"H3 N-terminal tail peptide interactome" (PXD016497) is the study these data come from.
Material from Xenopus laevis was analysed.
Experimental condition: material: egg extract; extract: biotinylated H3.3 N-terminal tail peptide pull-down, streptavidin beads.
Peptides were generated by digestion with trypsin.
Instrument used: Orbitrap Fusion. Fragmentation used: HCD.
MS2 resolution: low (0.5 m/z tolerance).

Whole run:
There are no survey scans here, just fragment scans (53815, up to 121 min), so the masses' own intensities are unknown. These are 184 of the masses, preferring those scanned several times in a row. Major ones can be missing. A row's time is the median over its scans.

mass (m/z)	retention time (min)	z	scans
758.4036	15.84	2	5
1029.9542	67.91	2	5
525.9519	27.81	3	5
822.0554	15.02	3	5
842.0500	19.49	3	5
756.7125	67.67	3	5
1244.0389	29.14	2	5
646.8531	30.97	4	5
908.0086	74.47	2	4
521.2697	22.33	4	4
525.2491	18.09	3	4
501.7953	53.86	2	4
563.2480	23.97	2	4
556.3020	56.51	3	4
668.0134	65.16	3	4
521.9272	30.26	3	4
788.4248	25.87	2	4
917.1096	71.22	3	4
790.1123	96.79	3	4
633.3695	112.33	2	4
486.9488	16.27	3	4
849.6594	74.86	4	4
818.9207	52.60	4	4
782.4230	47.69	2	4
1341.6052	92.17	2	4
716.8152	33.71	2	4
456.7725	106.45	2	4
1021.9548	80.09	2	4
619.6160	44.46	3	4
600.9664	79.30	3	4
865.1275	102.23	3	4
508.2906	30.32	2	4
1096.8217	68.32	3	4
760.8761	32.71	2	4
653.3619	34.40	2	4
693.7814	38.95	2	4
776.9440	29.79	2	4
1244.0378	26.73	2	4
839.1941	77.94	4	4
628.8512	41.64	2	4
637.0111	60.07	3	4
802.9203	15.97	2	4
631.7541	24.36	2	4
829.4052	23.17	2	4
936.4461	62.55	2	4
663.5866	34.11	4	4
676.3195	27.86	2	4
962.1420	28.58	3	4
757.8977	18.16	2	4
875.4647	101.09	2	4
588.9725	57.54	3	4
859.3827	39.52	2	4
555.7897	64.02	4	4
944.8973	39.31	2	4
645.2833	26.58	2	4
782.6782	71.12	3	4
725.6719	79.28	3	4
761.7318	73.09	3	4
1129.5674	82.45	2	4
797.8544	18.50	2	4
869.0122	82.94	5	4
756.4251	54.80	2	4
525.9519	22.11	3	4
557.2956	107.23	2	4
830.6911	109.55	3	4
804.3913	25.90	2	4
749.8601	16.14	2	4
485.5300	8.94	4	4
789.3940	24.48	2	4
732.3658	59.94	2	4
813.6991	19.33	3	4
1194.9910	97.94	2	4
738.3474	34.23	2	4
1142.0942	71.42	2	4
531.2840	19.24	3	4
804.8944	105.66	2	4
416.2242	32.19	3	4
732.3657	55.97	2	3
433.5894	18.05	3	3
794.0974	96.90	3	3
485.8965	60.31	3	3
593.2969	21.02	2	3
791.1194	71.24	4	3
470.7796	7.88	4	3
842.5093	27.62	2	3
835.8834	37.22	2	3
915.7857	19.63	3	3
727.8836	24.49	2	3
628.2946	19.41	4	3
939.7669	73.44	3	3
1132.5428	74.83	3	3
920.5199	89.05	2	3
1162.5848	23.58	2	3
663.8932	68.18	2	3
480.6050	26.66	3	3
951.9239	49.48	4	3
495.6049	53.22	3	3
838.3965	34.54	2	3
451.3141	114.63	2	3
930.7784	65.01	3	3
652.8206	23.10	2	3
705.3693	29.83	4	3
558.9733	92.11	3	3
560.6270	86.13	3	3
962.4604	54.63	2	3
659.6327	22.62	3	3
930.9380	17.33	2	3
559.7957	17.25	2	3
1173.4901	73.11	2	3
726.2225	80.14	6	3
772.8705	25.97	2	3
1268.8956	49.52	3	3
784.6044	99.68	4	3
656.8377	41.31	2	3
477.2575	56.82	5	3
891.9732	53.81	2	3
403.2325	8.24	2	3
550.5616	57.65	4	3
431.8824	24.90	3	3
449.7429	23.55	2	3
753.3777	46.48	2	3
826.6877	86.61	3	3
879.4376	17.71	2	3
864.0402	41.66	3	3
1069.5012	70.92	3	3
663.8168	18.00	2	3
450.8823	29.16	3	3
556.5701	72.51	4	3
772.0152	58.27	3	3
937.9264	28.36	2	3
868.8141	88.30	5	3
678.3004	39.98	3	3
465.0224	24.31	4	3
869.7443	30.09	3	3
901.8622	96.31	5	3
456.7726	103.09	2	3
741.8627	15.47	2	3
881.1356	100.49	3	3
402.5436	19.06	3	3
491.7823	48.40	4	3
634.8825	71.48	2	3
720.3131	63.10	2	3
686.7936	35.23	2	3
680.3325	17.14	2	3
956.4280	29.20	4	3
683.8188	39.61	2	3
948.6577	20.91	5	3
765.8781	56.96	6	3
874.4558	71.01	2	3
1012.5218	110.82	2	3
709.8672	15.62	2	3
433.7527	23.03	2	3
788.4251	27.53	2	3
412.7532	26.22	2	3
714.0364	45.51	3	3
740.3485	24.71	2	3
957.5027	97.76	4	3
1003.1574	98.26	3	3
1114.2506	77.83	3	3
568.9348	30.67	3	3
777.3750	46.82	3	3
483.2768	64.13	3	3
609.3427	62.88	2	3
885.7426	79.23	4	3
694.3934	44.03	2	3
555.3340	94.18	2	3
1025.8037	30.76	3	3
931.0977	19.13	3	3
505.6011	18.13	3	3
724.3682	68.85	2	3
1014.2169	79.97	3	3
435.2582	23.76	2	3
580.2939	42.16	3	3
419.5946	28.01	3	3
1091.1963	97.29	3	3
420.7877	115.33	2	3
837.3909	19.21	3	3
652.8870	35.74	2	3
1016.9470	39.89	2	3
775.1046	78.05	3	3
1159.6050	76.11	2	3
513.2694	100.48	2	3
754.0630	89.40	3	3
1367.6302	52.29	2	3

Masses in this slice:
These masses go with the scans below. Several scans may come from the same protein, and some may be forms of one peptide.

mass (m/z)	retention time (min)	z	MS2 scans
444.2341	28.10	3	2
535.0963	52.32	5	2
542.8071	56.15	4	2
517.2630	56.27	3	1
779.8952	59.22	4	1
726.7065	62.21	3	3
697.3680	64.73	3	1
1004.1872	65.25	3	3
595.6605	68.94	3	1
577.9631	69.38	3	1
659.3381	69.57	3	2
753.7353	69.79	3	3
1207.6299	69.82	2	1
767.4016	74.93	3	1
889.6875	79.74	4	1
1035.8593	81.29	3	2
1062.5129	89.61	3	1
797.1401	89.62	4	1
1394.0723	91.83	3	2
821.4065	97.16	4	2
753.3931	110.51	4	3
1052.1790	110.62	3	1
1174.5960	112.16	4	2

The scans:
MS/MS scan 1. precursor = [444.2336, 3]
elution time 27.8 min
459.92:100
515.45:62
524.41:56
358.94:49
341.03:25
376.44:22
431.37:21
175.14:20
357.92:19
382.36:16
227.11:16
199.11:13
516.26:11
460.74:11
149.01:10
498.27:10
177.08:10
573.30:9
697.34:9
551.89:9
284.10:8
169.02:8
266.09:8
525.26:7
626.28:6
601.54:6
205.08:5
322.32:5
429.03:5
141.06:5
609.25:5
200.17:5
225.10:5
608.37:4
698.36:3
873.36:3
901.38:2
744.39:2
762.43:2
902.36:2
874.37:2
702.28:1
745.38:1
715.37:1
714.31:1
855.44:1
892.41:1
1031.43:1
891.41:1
Peak annotations: 175.14 y1; 515.45 y4; 322.32 y5^2; 357.92 y6^2; 431.37 y7^2; 459.92 y8^2; 524.41 y9^2; 573.30 y10^2; 382.36 y10^3; 601.54 y11^2; 284.10 b3; 498.27 y4-17; 697.34 y6-17; 376.44 y10-18^3; 169.02 b2-18; 266.09 b3-18; 516.26 y4 13C; 698.36 y6-17 13C
Call: EGPEGFAQAIRR
Chance of being right: 99%
Runners-up: none

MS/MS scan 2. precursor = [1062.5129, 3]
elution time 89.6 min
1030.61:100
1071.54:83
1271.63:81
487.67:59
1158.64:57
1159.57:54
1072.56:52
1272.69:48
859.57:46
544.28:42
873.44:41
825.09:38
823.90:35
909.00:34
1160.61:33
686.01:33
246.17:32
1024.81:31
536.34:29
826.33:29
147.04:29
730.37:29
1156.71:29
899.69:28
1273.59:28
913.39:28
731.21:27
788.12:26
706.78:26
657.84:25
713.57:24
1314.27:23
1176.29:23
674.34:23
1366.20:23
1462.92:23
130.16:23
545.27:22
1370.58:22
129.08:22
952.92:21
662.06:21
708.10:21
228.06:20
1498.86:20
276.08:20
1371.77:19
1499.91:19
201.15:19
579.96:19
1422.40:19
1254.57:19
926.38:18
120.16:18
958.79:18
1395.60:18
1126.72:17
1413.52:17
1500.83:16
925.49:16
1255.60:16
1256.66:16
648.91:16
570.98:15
Peak annotations: 147.04 y1; 246.17 y2; 674.34 y6; 487.67 y8^2; 1071.54 y9; 536.34 y9^2; 1158.64 y10; 579.96 y10^2; 1271.63 y11; 1370.58 y12; 686.01 y12^2; 1498.86 y14; 1254.57 b12; 706.78 b14^2; 129.08 y1-18; 1395.60 b14-17; 657.84 b14-98^2; 823.90 b17-98^2; 859.57 b18-98^2; 120.16 immonium F; 1072.56 y9 13C; 1255.60 b12 13C; 1272.69 y11 13C; 1371.77 y12 13C; 1499.91 y14 13C
Call: S[Phospho]GEGMGIRLDSASAFQGAVISPHYDSLLVK
Chance of being right: 55%
Runners-up: SGEGMGIRLDS[Phospho]ASAFQGAVISPHYDSLLVK (20%); SGEGMGIRLDSAS[Phospho]AFQGAVISPHYDSLLVK (10%)

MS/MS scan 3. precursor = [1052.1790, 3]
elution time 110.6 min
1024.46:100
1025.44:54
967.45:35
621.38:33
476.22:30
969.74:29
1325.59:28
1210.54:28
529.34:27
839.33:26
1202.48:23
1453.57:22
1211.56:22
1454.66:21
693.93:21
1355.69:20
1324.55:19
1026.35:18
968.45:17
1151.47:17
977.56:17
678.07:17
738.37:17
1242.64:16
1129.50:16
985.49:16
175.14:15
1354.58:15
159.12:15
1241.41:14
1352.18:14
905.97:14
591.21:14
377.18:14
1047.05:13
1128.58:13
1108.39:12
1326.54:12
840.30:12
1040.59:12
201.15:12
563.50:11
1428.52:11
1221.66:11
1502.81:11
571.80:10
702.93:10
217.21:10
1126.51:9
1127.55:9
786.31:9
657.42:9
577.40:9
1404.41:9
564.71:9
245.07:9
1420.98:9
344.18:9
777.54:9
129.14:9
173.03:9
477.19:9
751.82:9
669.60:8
Peak annotations: 175.14 y1; 377.18 y3; 476.22 y4; 591.21 y5; 738.37 y6; 839.33 y7; 967.45 y9; 1024.46 y10; 1210.54 y11; 1324.55 y12; 1453.57 y13; 1202.48 y21^2; 621.38 b11^2; 678.07 b12^2; 751.82 b13^2; 985.49 a9; 1354.58 b12 or y24-18^2; 159.12 immonium W; 477.19 y4 13C; 840.30 y7 13C; 968.45 y9 13C; 1025.44 y10 13C; 1211.56 y11 13C; 1454.66 y13 13C
Call: IAPFVSHNFNNLFSLENWGGATFDVAMR
Chance of being right: 99%
Runners-up: none

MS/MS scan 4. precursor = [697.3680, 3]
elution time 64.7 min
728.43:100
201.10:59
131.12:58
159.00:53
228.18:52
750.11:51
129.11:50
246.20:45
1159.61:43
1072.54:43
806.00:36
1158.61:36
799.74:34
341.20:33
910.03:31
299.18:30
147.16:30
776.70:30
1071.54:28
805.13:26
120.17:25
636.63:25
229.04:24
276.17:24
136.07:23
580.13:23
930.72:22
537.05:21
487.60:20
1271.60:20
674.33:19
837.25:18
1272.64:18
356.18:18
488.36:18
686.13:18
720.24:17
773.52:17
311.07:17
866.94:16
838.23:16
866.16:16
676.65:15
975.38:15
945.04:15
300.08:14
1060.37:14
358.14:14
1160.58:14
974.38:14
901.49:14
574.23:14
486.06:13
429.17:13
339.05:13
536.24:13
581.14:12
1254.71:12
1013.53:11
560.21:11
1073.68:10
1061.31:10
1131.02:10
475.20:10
Peak annotations: 147.16 y1; 246.20 y2; 674.33 y6; 1071.54 y9; 1158.61 y10; 580.13 y10^2; 1271.60 y11; 636.63 y11^2; 686.13 y12^2; 750.11 y14^2; 159.00 b2; 720.24 b8; 129.11 y1-18; 228.18 y2-18; 341.20 y3-18; 1254.71 y11-17; 805.13 y15-18^2; 299.18 b4-18; 574.23 b6-18; 131.12 a2; 120.17 immonium F; 136.07 immonium Y; 1272.64 y11 13C
Call: SASAFQGAVISPHYDSLLVK
Chance of being right: 99%
Runners-up: none

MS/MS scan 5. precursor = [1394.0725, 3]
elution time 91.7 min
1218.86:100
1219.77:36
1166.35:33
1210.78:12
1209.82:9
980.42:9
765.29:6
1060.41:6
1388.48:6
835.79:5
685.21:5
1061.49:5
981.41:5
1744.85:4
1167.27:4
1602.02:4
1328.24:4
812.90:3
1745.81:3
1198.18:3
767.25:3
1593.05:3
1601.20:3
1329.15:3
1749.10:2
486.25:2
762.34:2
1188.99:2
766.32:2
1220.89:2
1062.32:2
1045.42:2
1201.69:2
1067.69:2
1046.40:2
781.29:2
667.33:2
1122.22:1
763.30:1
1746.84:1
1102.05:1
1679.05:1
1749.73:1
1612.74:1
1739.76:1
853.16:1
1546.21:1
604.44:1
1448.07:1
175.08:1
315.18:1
Peak annotations: 762.34 y7; 1218.86 y22^2; 812.90 y22^3; 1601.20 y29^2; 1166.35 y32^3; 685.21 b7; 980.42 b10; 1744.85 b17; 1209.82 y22-18^2; 765.29 b8-17; 1060.41 b11-17; 766.32 b8-17 13C; 981.41 b10 13C; 1061.49 b11-17 13C; 1745.81 b17 13C
Call: AKPSSVDPVVPPIPMNDPPPGFRDILLREGPEGFAQAIR
Chance of being right: 60%
Runners-up: none

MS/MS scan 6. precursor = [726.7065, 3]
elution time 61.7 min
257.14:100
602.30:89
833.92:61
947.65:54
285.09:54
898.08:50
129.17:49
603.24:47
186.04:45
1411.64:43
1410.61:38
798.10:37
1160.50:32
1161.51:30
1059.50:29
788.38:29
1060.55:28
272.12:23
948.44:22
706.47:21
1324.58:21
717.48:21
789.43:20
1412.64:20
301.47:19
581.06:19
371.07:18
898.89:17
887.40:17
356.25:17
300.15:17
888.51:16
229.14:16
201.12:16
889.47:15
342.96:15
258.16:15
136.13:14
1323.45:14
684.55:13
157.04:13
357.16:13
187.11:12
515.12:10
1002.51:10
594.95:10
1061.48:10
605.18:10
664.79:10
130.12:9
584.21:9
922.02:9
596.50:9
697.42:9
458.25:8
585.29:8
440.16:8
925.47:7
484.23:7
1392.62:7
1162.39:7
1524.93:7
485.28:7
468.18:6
Peak annotations: 602.30 y5; 717.48 y6; 788.38 y7; 887.40 y8; 1002.51 y9; 1059.50 y10; 1160.50 y11; 581.06 y11^2; 1410.61 y13; 798.10 y15^2; 833.92 y16^2; 898.08 y17^2; 947.65 y18^2; 186.04 b3; 285.09 b4; 584.21 b7; 1392.62 y13-18; 129.17 b2 or y1-18; 257.14 a4 or b6^2; 136.13 immonium Y; 603.24 y5 13C; 1161.51 y11 13C
Call: AGGVVEAAISYTGDVADPTRTK
Chance of being right: 99%
Runners-up: none

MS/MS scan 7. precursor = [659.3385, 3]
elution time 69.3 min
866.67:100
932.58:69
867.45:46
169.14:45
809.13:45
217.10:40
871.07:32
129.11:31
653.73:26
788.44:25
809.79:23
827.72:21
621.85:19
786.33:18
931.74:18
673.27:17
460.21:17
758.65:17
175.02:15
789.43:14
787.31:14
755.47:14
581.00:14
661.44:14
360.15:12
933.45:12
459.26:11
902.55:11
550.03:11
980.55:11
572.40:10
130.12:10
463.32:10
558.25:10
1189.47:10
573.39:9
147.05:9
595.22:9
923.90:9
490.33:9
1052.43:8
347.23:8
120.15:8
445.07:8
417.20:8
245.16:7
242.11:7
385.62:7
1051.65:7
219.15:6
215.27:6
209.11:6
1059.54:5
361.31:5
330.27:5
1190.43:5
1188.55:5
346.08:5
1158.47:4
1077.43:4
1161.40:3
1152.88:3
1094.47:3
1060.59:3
Peak annotations: 175.02 y1; 347.23 y3; 460.21 y4; 788.44 y7; 463.32 y8^2; 809.13 y14^2; 866.67 y15^2; 931.74 y16^2; 621.85 y16^3; 245.16 b2; 360.15 b3; 980.55 b8; 1051.65 b9; 1188.55 b10; 595.22 b10^2; 330.27 y3-17; 1094.47 y10-17; 217.10 a2; 758.65 y13^2 or b13^2; 120.15 immonium F; 789.43 y7 13C
Call: LMDTTFRDAHQSLLATR
Chance of being right: 99%
Runners-up: none

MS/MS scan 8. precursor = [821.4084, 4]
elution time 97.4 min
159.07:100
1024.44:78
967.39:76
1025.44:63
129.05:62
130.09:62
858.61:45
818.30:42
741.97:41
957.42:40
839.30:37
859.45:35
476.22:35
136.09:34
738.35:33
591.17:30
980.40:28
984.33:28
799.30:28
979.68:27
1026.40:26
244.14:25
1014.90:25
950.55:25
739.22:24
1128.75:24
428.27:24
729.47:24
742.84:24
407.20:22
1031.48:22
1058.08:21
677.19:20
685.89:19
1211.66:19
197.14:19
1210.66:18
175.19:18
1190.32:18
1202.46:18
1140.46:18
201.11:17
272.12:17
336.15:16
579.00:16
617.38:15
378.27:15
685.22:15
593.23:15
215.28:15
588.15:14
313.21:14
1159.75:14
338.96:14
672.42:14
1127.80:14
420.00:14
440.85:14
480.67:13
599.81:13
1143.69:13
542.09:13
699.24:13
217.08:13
Against scan 3, this peptide measures about 128.09 Da heavier. The peaks in common include that scan's y1, y4, y5, y6, y7, y9, y10 and y11. Moved by the same mass, divided by the ion's charge: scan 3's b11^2 to 685.22 (b12^2 here), b12^2 to 741.97 (b13^2 here).
Peak annotations: 175.19 y1; 476.22 y4; 591.17 y5; 738.35 y6; 839.30 y7; 967.39 y9; 1024.44 y10; 1210.66 y11; 957.42 y17^2; 313.21 b3; 440.85 b8^2; 685.22 b12^2; 741.97 b13^2; 858.61 b15^2; 159.07 immonium W; 1025.44 y10 13C
Call: KIAPFVSHNFNNLFSLENWGGATFDVAMR
Chance of being right: 99%
Runners-up: none

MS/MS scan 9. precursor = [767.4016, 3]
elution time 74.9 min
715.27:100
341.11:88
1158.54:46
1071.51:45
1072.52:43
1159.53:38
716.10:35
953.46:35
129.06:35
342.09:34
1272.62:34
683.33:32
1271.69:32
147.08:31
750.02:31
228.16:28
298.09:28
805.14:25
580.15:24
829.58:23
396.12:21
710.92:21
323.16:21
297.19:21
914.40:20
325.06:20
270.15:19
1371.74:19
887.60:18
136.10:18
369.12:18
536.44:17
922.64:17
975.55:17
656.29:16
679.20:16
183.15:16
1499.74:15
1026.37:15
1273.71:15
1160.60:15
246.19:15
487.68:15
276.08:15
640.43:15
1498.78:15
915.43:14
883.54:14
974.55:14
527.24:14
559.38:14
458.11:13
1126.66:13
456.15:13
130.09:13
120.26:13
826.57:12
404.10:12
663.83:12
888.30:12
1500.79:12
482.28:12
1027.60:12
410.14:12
Peak annotations: 147.08 y1; 246.19 y2; 559.38 y5; 974.55 y8; 487.68 y8^2; 1071.51 y9; 536.44 y9^2; 1158.54 y10; 1271.69 y11; 1498.78 y14; 750.02 y14^2; 887.60 y16^2; 298.09 b3; 369.12 b4; 456.15 b5; 527.24 b6; 663.83 b14^2; 129.06 y1-18; 228.16 y2-18; 183.15 a2; 270.15 a3; 341.11 y3-18 or a4; 656.29 b7-18 or y6-18; 136.10 immonium Y; 1159.53 y10 13C; 1499.74 y14 13C
Call: LD[Dehydrated]SASAFQGAVISPHYDSLLVK
Chance of being right: 35%
Runners-up: LDSAS[Dehydrated]AFQGAVISPHYDSLLVK (30%); LDS[Dehydrated]ASAFQGAVISPHYDSLLVK (15%)

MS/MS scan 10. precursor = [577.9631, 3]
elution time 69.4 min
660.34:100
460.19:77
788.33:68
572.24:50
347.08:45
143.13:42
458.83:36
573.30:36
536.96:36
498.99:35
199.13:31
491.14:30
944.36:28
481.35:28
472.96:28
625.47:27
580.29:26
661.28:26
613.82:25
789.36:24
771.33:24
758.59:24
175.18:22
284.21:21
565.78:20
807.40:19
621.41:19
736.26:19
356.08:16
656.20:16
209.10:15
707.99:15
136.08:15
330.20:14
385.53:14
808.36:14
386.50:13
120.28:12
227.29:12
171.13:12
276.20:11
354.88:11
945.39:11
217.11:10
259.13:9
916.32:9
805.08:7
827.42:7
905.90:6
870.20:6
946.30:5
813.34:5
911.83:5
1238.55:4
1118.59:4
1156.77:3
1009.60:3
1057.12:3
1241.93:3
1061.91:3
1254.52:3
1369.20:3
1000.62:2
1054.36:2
Against scan 7, the neutral mass is about 244.13 Da lighter. Recurring here: that scan's y1, y3, y4 and y7. Moved by the same mass, divided by the ion's charge: scan 7's b8 to 736.26 (b6 here), b9 to 807.40 (b7 here), b10 to 944.36 (b8 here), b10^2 to 472.96 (b8^2 here).
Peak annotations: 175.18 y1; 276.20 y2; 347.08 y3; 460.19 y4; 573.30 y5; 660.34 y6; 788.33 y7; 498.99 y9^2; 707.99 y12^2; 758.59 y13^2; 217.11 b2; 736.26 b6; 807.40 b7; 944.36 b8; 472.96 b8^2; 536.96 b9^2; 580.29 b10^2; 259.13 y2-17; 330.20 y3-17; 625.47 y11-18^2; 1054.36 b9-18; 1254.52 b11-18; 771.33 y7-17 or b14-17^2; 572.24 p-18^3; 661.28 y6 13C; 789.36 y7 13C; 945.39 b8 13C
Call: DTTFRDAHQSLLATR
Chance of being right: 99%
Runners-up: none

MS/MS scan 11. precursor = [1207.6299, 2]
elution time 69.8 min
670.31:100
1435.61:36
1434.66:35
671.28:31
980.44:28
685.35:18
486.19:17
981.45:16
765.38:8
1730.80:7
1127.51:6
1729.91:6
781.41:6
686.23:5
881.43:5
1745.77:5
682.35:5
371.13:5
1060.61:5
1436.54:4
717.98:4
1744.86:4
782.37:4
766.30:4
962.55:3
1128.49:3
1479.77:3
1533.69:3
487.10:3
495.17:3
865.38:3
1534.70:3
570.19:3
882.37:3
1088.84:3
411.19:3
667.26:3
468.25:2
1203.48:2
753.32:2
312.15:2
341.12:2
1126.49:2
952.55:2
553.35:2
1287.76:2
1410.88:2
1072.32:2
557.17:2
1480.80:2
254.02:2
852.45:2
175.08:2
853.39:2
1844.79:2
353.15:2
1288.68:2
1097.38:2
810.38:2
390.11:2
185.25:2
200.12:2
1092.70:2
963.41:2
Peak annotations: 175.08 y1; 670.31 y6; 1127.51 y10; 1434.66 y13; 717.98 y13^2; 1533.69 y14; 1729.91 y16; 865.38 y16^2; 200.12 b2; 570.19 b6; 685.35 b7; 782.37 b8; 980.44 b10; 1287.76 b13; 1744.86 b17; 553.35 b6-17; 667.26 b7-18; 765.38 b8-17; 962.55 b10-18; 1060.61 b11-17; 952.55 a10; 671.28 y6 13C; 686.23 b7 13C; 766.30 b8-17 13C; 981.45 b10 13C; 1128.49 y10 13C; 1288.68 b13 13C; 1435.61 y13 13C; 1534.70 y14 13C; 1730.80 y16 13C
Call: AKPSSVDPVVPPIPMNDPPPGFR
Chance of being right: 90%
Runners-up: none

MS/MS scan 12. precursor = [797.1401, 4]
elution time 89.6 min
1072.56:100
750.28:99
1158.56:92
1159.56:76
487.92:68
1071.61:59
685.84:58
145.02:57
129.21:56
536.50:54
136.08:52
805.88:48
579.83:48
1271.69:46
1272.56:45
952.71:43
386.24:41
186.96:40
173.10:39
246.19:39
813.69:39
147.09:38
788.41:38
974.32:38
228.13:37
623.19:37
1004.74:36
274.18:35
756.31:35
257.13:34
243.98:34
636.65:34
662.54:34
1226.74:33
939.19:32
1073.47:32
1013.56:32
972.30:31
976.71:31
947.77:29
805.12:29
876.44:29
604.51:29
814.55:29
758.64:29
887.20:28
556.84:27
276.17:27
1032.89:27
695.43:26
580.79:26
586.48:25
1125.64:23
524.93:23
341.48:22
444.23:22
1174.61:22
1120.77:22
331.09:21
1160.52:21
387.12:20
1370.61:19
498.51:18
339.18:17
Compared with scan 4, this peptide measures about 1095.45 Da heavier. Recurring here: scan 4's y1, y2, y9, y10, y10^2, y11 and y12^2.
Peak annotations: 147.09 y1; 246.19 y2; 487.92 y8^2; 1071.61 y9; 536.50 y9^2; 1158.56 y10; 579.83 y10^2; 1271.69 y11; 1370.61 y12; 685.84 y12^2; 952.71 y26^3; 145.02 b2; 274.18 b3; 331.09 b4; 788.41 b8; 228.13 y2-18; 805.12 y15-18^2; 444.23 b5-18; 876.44 b25^3 or y25-98^3; 136.08 immonium Y; 1159.56 y10 13C; 1272.56 y11 13C
Call: SGEGMGIRLDS[Phospho]ASAFQGAVISPHYDSLLVK
Chance of being right: 50%
Runners-up: SGEGMGIRLDSAS[Phospho]AFQGAVISPHYDSLLVK (45%)

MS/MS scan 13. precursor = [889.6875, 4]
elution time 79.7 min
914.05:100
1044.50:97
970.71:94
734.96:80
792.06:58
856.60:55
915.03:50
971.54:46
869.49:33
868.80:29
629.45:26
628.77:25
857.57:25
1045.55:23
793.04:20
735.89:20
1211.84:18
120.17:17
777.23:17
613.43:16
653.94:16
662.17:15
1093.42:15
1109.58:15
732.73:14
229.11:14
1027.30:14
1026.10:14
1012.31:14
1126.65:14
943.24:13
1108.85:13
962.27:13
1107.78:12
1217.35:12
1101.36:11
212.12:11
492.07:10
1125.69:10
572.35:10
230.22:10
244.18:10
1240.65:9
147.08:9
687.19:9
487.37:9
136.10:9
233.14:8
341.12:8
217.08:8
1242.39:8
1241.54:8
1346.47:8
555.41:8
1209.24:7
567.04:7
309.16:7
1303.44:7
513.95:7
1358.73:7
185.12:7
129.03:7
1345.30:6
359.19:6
Peak annotations: 613.43 y5; 572.35 y9^2; 628.77 y10^2; 734.96 y12^2; 792.06 y13^2; 914.05 y15^2; 970.71 y16^2; 229.11 b2; 513.95 b9^2; 1240.65 b11; 1093.42 b19^2; 1126.65 y9-17; 212.12 b2-17; 856.60 y14^2 or b15-18^2; 1044.50 b18^2 or y17^2; 1125.69 b10 or y9-18; 120.17 immonium F; 1241.54 b11 13C
Call: NNNQFLHGTVDTQFIDENPDLFNLRPVQNR
Chance of being right: 99%
Runners-up: none

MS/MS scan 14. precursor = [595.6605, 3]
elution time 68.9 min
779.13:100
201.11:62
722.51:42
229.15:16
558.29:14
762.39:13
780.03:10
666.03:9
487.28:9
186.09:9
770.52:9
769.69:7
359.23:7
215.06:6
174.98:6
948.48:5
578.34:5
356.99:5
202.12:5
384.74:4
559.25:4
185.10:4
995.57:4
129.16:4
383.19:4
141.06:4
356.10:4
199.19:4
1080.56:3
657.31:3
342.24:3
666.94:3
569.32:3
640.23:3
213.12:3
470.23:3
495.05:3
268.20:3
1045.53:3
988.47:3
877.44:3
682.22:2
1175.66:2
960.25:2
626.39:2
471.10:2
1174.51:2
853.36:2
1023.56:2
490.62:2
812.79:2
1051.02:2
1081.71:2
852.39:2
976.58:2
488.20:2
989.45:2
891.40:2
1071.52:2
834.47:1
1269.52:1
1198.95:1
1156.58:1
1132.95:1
Peak annotations: 174.98 y1; 359.23 y3; 487.28 y4; 558.29 y5; 762.39 y7; 891.40 y8; 988.47 y9; 1045.53 y10; 1174.51 y11; 666.03 y12^2; 722.51 y13^2; 779.13 y14^2; 229.15 b2; 1023.56 b9; 1080.56 b10; 470.23 y4-17; 877.44 b8-17; 201.11 a2; 488.20 y4 13C; 559.25 y5 13C; 989.45 y9 13C; 1081.71 b10 13C
Call: DILLREGPEGFAQAIR
Chance of being right: 99%
Runners-up: none

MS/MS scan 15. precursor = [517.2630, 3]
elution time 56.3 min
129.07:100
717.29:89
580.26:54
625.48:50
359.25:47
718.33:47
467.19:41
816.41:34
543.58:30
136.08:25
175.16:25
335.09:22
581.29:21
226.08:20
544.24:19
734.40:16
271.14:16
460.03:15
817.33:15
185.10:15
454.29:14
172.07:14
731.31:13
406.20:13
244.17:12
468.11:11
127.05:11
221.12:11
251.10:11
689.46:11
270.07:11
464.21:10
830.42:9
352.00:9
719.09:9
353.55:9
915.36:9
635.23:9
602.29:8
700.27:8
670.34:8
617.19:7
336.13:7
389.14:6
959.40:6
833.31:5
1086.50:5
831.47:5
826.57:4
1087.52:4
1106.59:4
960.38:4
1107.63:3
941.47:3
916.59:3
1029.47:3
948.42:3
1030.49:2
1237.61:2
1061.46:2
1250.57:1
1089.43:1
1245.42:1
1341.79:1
Peak annotations: 175.16 y1; 467.19 y3; 580.26 y4; 717.29 y5; 816.41 y6; 915.36 y7; 1029.47 y8; 1086.50 y9; 543.58 y9^2; 625.48 y10^2; 689.46 y11^2; 460.03 y11^3; 464.21 b4; 635.23 b6; 734.40 b7; 833.31 b8; 700.27 y5-17; 617.19 b6-18; 359.25 y5^2 or b7-17^2; 136.08 immonium Y; 468.11 y3 13C; 581.29 y4 13C; 718.33 y5 13C; 817.33 y6 13C; 1087.52 y9 13C
Call: GDKYGNVVHLYER
Chance of being right: 99%
Runners-up: none

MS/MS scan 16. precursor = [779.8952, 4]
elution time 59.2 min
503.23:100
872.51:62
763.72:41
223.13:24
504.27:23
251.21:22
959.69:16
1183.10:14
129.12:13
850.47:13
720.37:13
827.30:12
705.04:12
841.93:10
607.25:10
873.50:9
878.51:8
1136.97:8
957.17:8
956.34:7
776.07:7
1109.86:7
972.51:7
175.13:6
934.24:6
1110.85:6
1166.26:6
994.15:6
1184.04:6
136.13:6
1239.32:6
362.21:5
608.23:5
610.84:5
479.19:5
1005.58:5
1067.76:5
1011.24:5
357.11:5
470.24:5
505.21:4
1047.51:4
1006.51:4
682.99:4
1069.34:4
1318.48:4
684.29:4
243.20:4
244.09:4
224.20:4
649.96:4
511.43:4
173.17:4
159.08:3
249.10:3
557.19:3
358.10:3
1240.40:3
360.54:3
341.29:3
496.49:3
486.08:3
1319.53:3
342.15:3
Peak annotations: 175.13 y1; 503.23 y4; 705.04 y17^3; 251.21 b2; 479.19 b4; 607.25 b5; 720.37 b6; 1005.58 b9; 1183.10 b20^2; 827.30 b21^3; 1047.51 y17-18^2; 362.21 b3-18; 223.13 a2; 872.51 b8-18 or b22^3; 136.13 immonium Y; 504.27 y4 13C
Call: HIEVQILGDKYGNVVHLYERDC[Dioxidation]SIQR
Chance of being right: 30%
Runners-up: none

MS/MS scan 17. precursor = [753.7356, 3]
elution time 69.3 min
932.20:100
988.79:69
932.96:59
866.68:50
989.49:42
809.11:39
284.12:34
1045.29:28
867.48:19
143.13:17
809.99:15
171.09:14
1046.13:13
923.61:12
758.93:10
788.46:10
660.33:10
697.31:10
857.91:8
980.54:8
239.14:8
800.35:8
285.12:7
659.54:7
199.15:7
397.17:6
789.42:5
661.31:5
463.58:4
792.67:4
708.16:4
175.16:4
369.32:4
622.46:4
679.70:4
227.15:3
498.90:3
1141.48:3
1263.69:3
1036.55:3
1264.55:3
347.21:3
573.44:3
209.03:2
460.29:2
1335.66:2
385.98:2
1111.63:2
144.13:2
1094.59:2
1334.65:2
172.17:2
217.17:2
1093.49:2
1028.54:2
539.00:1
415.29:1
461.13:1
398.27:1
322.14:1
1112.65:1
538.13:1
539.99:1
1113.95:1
Relative to scan 7, this peptide measures about 283.19 Da heavier. Shared peaks include scan 7's y1, y3, y4, y7, y14^2, y15^2 and y16^2. Moved by the same mass: that scan's b8 to 1263.69 (b11 here), b9 to 1334.65 (b12 here).
Peak annotations: 175.16 y1; 347.21 y3; 460.29 y4; 573.44 y5; 660.33 y6; 788.46 y7; 498.90 y9^2; 1111.63 y10; 708.16 y12^2; 809.11 y14^2; 866.68 y15^2; 932.20 y16^2; 988.79 y17^2; 1045.29 y18^2; 697.31 y18^3; 171.09 b2; 284.12 b3; 397.17 b4; 1263.69 b11; 1334.65 b12; 1094.59 y10-17; 143.13 a2; 369.32 a4; 398.27 b4 13C; 661.31 y6 13C; 789.42 y7 13C; 1112.65 y10 13C; 1264.55 b11 13C
Call: GLLLMDTTFRDAHQSLLATR
Chance of being right: 99%
Runners-up: none

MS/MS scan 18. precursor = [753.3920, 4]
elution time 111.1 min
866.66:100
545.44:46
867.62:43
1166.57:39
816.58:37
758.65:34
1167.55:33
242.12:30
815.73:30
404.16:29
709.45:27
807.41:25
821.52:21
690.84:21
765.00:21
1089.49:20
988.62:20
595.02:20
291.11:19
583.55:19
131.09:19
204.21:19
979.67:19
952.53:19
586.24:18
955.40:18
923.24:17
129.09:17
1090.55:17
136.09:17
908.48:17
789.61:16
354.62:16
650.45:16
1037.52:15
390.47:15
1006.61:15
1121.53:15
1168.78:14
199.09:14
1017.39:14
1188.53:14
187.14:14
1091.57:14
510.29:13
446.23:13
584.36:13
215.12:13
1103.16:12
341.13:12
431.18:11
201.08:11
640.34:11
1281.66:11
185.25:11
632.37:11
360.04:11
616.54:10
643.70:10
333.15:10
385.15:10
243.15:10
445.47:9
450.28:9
Peak annotations: 204.21 y2; 333.15 y3; 404.16 y4; 640.34 y6; 952.53 y9; 1089.49 y10; 545.44 y10^2; 1188.53 y11; 595.02 y11^2; 758.65 y14^2; 815.73 y15^2; 866.66 y16^2; 923.24 y17^2; 242.12 b2; 341.13 b3; 354.62 b6^2; 807.41 b7; 908.48 b8; 1037.52 b9; 1166.57 b10; 690.84 b12^2; 129.09 y1-18; 1090.55 y10 13C; 1167.55 b10 13C
Call: LQVEHTVTEEITDVDLVHAQIHVAEGK
Chance of being right: 99%
Runners-up: none

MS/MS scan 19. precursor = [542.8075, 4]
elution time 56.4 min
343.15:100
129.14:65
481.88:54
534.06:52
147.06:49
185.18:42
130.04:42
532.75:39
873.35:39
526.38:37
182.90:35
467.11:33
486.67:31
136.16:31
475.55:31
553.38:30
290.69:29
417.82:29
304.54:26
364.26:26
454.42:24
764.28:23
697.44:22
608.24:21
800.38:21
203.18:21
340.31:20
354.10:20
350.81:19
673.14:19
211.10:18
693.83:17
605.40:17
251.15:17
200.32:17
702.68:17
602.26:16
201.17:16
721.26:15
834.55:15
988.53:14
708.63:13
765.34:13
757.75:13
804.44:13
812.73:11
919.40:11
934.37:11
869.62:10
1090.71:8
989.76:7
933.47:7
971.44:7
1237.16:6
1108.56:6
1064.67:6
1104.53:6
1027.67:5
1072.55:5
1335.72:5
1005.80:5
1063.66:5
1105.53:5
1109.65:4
Peak annotations: 147.06 y1; 343.15 y3; 553.38 y5; 834.55 y8; 1104.53 y11; 971.44 y18^2; 364.26 b3; 182.90 b3^2; 697.44 b6; 933.47 b8; 467.11 b8^2; 1064.67 b9; 532.75 b9^2; 757.75 b14^2; 129.14 y1-18; 988.53 y10-17; 417.82 b7^2 or y8^2; 136.16 immonium Y; 1105.53 y11 13C
Call: LLHYLGHVMVNGPT[Dehydrated]TPIPVK
Chance of being right: 55%
Runners-up: LLHYLGHVMVNGPTT[Dehydrated]PIPVK (30%)

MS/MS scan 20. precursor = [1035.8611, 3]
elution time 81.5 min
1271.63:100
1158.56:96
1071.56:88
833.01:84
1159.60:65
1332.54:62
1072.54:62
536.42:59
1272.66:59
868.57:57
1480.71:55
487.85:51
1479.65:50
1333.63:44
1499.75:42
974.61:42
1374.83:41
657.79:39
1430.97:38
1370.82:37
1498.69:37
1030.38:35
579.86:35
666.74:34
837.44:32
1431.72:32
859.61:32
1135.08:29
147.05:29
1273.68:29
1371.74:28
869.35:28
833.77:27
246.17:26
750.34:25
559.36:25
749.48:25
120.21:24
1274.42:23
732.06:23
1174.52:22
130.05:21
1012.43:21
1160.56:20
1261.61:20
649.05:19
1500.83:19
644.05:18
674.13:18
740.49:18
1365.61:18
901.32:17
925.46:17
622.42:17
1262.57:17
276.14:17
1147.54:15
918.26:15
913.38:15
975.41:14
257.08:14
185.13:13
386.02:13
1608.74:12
Compared with scan 4, the neutral mass is about 1015.48 Da heavier. Shared peaks include that scan's y1, y2, y9, y10, y10^2 and y11. Moved by the same mass: that scan's b2 to 1174.52 (b12 here).
Peak annotations: 147.05 y1; 246.17 y2; 559.36 y5; 837.44 y7; 487.85 y8^2; 1071.56 y9; 536.42 y9^2; 1158.56 y10; 579.86 y10^2; 1271.63 y11; 1370.82 y12; 1498.69 y14; 901.32 b9; 1174.52 b12; 1261.61 b13; 1332.54 b14; 666.74 b14^2; 1479.65 b15; 740.49 b15^2; 833.01 b17^2; 868.57 b18^2; 918.26 b19^2; 1135.08 b23^2; 1274.42 b25^2; 1430.97 b28^2; 1480.71 b29^2; 130.05 y1-17; 257.08 b3-17; 859.61 b18-18^2; 974.61 b20^2 or y8; 1365.61 b27-17^2 or b27-18^2; 120.21 immonium F; 1072.54 y9 13C; 1262.57 b13 13C; 1272.66 y11 13C; 1333.63 b14 13C; 1371.74 y12 13C; 1499.75 y14 13C
Call: SGEGMGIRLDSASAFQGAVISPHYDSLLVK
Chance of being right: 99%
Runners-up: none

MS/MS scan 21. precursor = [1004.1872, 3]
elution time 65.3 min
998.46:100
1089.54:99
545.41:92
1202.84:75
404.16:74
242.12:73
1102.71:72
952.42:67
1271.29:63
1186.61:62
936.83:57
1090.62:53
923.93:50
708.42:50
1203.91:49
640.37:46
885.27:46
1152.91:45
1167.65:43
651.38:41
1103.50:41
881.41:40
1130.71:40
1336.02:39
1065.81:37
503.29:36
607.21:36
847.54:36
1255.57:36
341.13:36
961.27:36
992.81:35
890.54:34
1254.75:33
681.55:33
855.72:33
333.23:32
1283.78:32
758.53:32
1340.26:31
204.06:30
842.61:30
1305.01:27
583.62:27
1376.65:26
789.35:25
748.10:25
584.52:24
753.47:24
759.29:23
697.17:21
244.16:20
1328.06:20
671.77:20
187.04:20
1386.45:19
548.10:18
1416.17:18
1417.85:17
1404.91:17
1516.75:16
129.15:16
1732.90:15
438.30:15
The same neutral mass as scan 18, in a different charge state, but 46 min earlier. Recurring here: scan 18's y2, y3, y4, y6, y9, y10, y10^2 and y14^2.
Peak annotations: 204.06 y2; 333.23 y3; 404.16 y4; 503.29 y5; 640.37 y6; 753.47 y7; 881.41 y8; 952.42 y9; 1089.54 y10; 545.41 y10^2; 651.38 y12^2; 758.53 y14^2; 1102.71 y20^2; 1202.84 y22^2; 1271.29 y23^2; 1336.02 y24^2; 923.93 y25^3; 242.12 b2; 341.13 b3; 607.21 b5; 708.42 b6; 583.62 b10^2; 855.72 b15^2; 961.27 b17^2; 1065.81 b19^2; 1254.75 b22^2; 936.83 b25^3; 129.15 y1-18; 187.04 y2-17; 1376.65 y25-17^2 or y25-18^2; 998.46 p-18^3; 1090.62 y10 13C
Call: LQVEHTVTEEITDVDLVHAQIHVAEGK
Chance of being right: 99%
Runners-up: none

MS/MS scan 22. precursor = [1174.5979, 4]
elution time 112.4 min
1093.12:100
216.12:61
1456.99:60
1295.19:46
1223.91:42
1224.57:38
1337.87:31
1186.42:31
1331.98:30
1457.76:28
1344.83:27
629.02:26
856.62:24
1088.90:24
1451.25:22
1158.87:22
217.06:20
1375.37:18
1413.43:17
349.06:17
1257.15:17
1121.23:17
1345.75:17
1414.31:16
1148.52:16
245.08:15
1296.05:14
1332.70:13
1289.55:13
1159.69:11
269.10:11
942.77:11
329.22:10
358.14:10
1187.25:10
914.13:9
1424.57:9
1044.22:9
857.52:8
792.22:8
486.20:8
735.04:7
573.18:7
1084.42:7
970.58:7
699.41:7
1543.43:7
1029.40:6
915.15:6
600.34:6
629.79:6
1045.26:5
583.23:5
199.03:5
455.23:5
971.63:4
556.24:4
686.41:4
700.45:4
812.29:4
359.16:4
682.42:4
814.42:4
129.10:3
Against scan 13, the neutral mass is about 1139.64 Da heavier. Shared peaks include scan 13's y10^2, y12^2, y13^2, y15^2 and y16^2.
Peak annotations: 629.02 y10^2; 735.04 y12^2; 792.22 y13^2; 856.62 y14^2; 914.13 y15^2; 970.58 y16^2; 1044.22 y17^2; 1158.87 y19^2; 1344.83 y23^2; 1413.43 y24^2; 942.77 y24^3; 1543.43 y26^2; 1029.40 y26^3; 1223.91 y31^3; 1375.37 y35^3; 216.12 b2; 329.22 b3; 573.18 b5; 686.41 b6; 814.42 b7; 199.03 b2-17; 556.24 b5-17
Call: TNIPFLQNVLNNNQFLHGTVDTQFIDENPDLFNLRPVQNR
Chance of being right: 90%
Runners-up: none

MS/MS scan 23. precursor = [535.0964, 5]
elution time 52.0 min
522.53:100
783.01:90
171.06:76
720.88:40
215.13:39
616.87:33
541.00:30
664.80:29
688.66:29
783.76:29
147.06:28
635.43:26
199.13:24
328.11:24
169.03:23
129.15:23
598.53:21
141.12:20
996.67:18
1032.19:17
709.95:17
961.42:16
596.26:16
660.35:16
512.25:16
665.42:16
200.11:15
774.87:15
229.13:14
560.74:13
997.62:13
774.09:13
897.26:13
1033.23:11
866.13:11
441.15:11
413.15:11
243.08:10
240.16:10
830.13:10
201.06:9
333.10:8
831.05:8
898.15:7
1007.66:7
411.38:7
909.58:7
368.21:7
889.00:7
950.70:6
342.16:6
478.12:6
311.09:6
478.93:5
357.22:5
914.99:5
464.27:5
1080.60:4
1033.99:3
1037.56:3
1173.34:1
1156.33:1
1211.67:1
Peak annotations: 147.06 y1; 333.10 y3; 478.12 y8^2; 783.01 y13^2; 522.53 y13^3; 560.74 y14^3; 897.26 y15^2; 598.53 y15^3; 961.42 y16^2; 996.67 y17^2; 664.80 y17^3; 1032.19 y18^2; 688.66 y18^3; 1080.60 y19^2; 720.88 y19^3; 199.13 b2; 328.11 b3; 441.15 b4; 512.25 b5; 129.15 y1-18; 229.13 y2-17; 774.09 y13-18^2; 171.06 a2; 413.15 a4
Call: VVEIAPAAQLDPQLRDRLTHDSVK
Chance of being right: 99%
Runners-up: none

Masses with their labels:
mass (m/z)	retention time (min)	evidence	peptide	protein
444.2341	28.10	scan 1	EGPEGFAQAIRR	Pyruvate carboxylase (A0A1L8GCZ4)
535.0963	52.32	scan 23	VVEIAPAAQLDPQLRDRLTHDSVK	Pyruvate carboxylase (A0A1L8GCZ4)
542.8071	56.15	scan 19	LLHYLGHVMVNGPT[Dehydrated]TPIPVK (site uncertain)	Pyruvate carboxylase (A0A1L8GCZ4)
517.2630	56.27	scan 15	GDKYGNVVHLYER	Pyruvate carboxylase (A0A1L8GCZ4)
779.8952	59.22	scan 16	HIEVQILGDKYGNVVHLYERDC[Dioxidation]SIQR (only a guess)	Pyruvate carboxylase (A0A1L8GCZ4), if the peptide is right
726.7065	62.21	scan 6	AGGVVEAAISYTGDVADPTRTK	Pyruvate carboxylase (A0A1L8GCZ4)
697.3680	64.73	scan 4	SASAFQGAVISPHYDSLLVK	Pyruvate carboxylase (A0A1L8GCZ4)
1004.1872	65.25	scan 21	LQVEHTVTEEITDVDLVHAQIHVAEGK	Pyruvate carboxylase (A0A1L8GCZ4)
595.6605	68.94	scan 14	DILLREGPEGFAQAIR	Pyruvate carboxylase (A0A1L8GCZ4)
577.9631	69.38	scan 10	DTTFRDAHQSLLATR	Pyruvate carboxylase (A0A1L8GCZ4)
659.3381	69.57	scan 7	LMDTTFRDAHQSLLATR	Pyruvate carboxylase (A0A1L8GCZ4)
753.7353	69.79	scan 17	GLLLMDTTFRDAHQSLLATR	Pyruvate carboxylase (A0A1L8GCZ4)
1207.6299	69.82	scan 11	AKPSSVDPVVPPIPMNDPPPGFR	Pyruvate carboxylase (A0A1L8GCZ4)
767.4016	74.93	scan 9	LD[Dehydrated]SASAFQGAVISPHYDSLLVK (only a guess)	Pyruvate carboxylase (A0A1L8GCZ4), if the peptide is right
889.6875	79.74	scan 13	NNNQFLHGTVDTQFIDENPDLFNLRPVQNR	Pyruvate carboxylase (A0A1L8GCZ4)
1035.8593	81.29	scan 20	SGEGMGIRLDSASAFQGAVISPHYDSLLVK	Pyruvate carboxylase (A0A1L8GCZ4)
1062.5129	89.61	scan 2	S[Phospho]GEGMGIRLDSASAFQGAVISPHYDSLLVK (site uncertain)	Pyruvate carboxylase (A0A1L8GCZ4)
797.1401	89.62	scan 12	SGEGMGIRLDS[Phospho]ASAFQGAVISPHYDSLLVK (site uncertain)	Pyruvate carboxylase (A0A1L8GCZ4)
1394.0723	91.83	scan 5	AKPSSVDPVVPPIPMNDPPPGFRDILLREGPEGFAQAIR (uncertain)	Pyruvate carboxylase (A0A1L8GCZ4), if the peptide is right
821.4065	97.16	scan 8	KIAPFVSHNFNNLFSLENWGGATFDVAMR	Pyruvate carboxylase (A0A1L8GCZ4)
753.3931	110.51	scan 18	LQVEHTVTEEITDVDLVHAQIHVAEGK	Pyruvate carboxylase (A0A1L8GCZ4)
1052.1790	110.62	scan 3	IAPFVSHNFNNLFSLENWGGATFDVAMR	Pyruvate carboxylase (A0A1L8GCZ4)
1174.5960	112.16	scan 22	TNIPFLQNVLNNNQFLHGTVDTQFIDENPDLFNLRPVQNR	Pyruvate carboxylase (A0A1L8GCZ4)

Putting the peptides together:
- Scans 1, 2, 3, 4, 6, 7, 8, 10, 11, 12, 13, 14, 15, 17, 18, 19, 20, 21, 22 and 23: 17 peptides of Pyruvate carboxylase (LOC108715122, A0A1L8GCZ4). These scans cover residues 251-263, 274-297, 329-355, 399-428, 457-496, 500-559, 562-581, 589-617 and 696-717 of its 1177 residues. Scans 5, 9 and 16 may belong here too.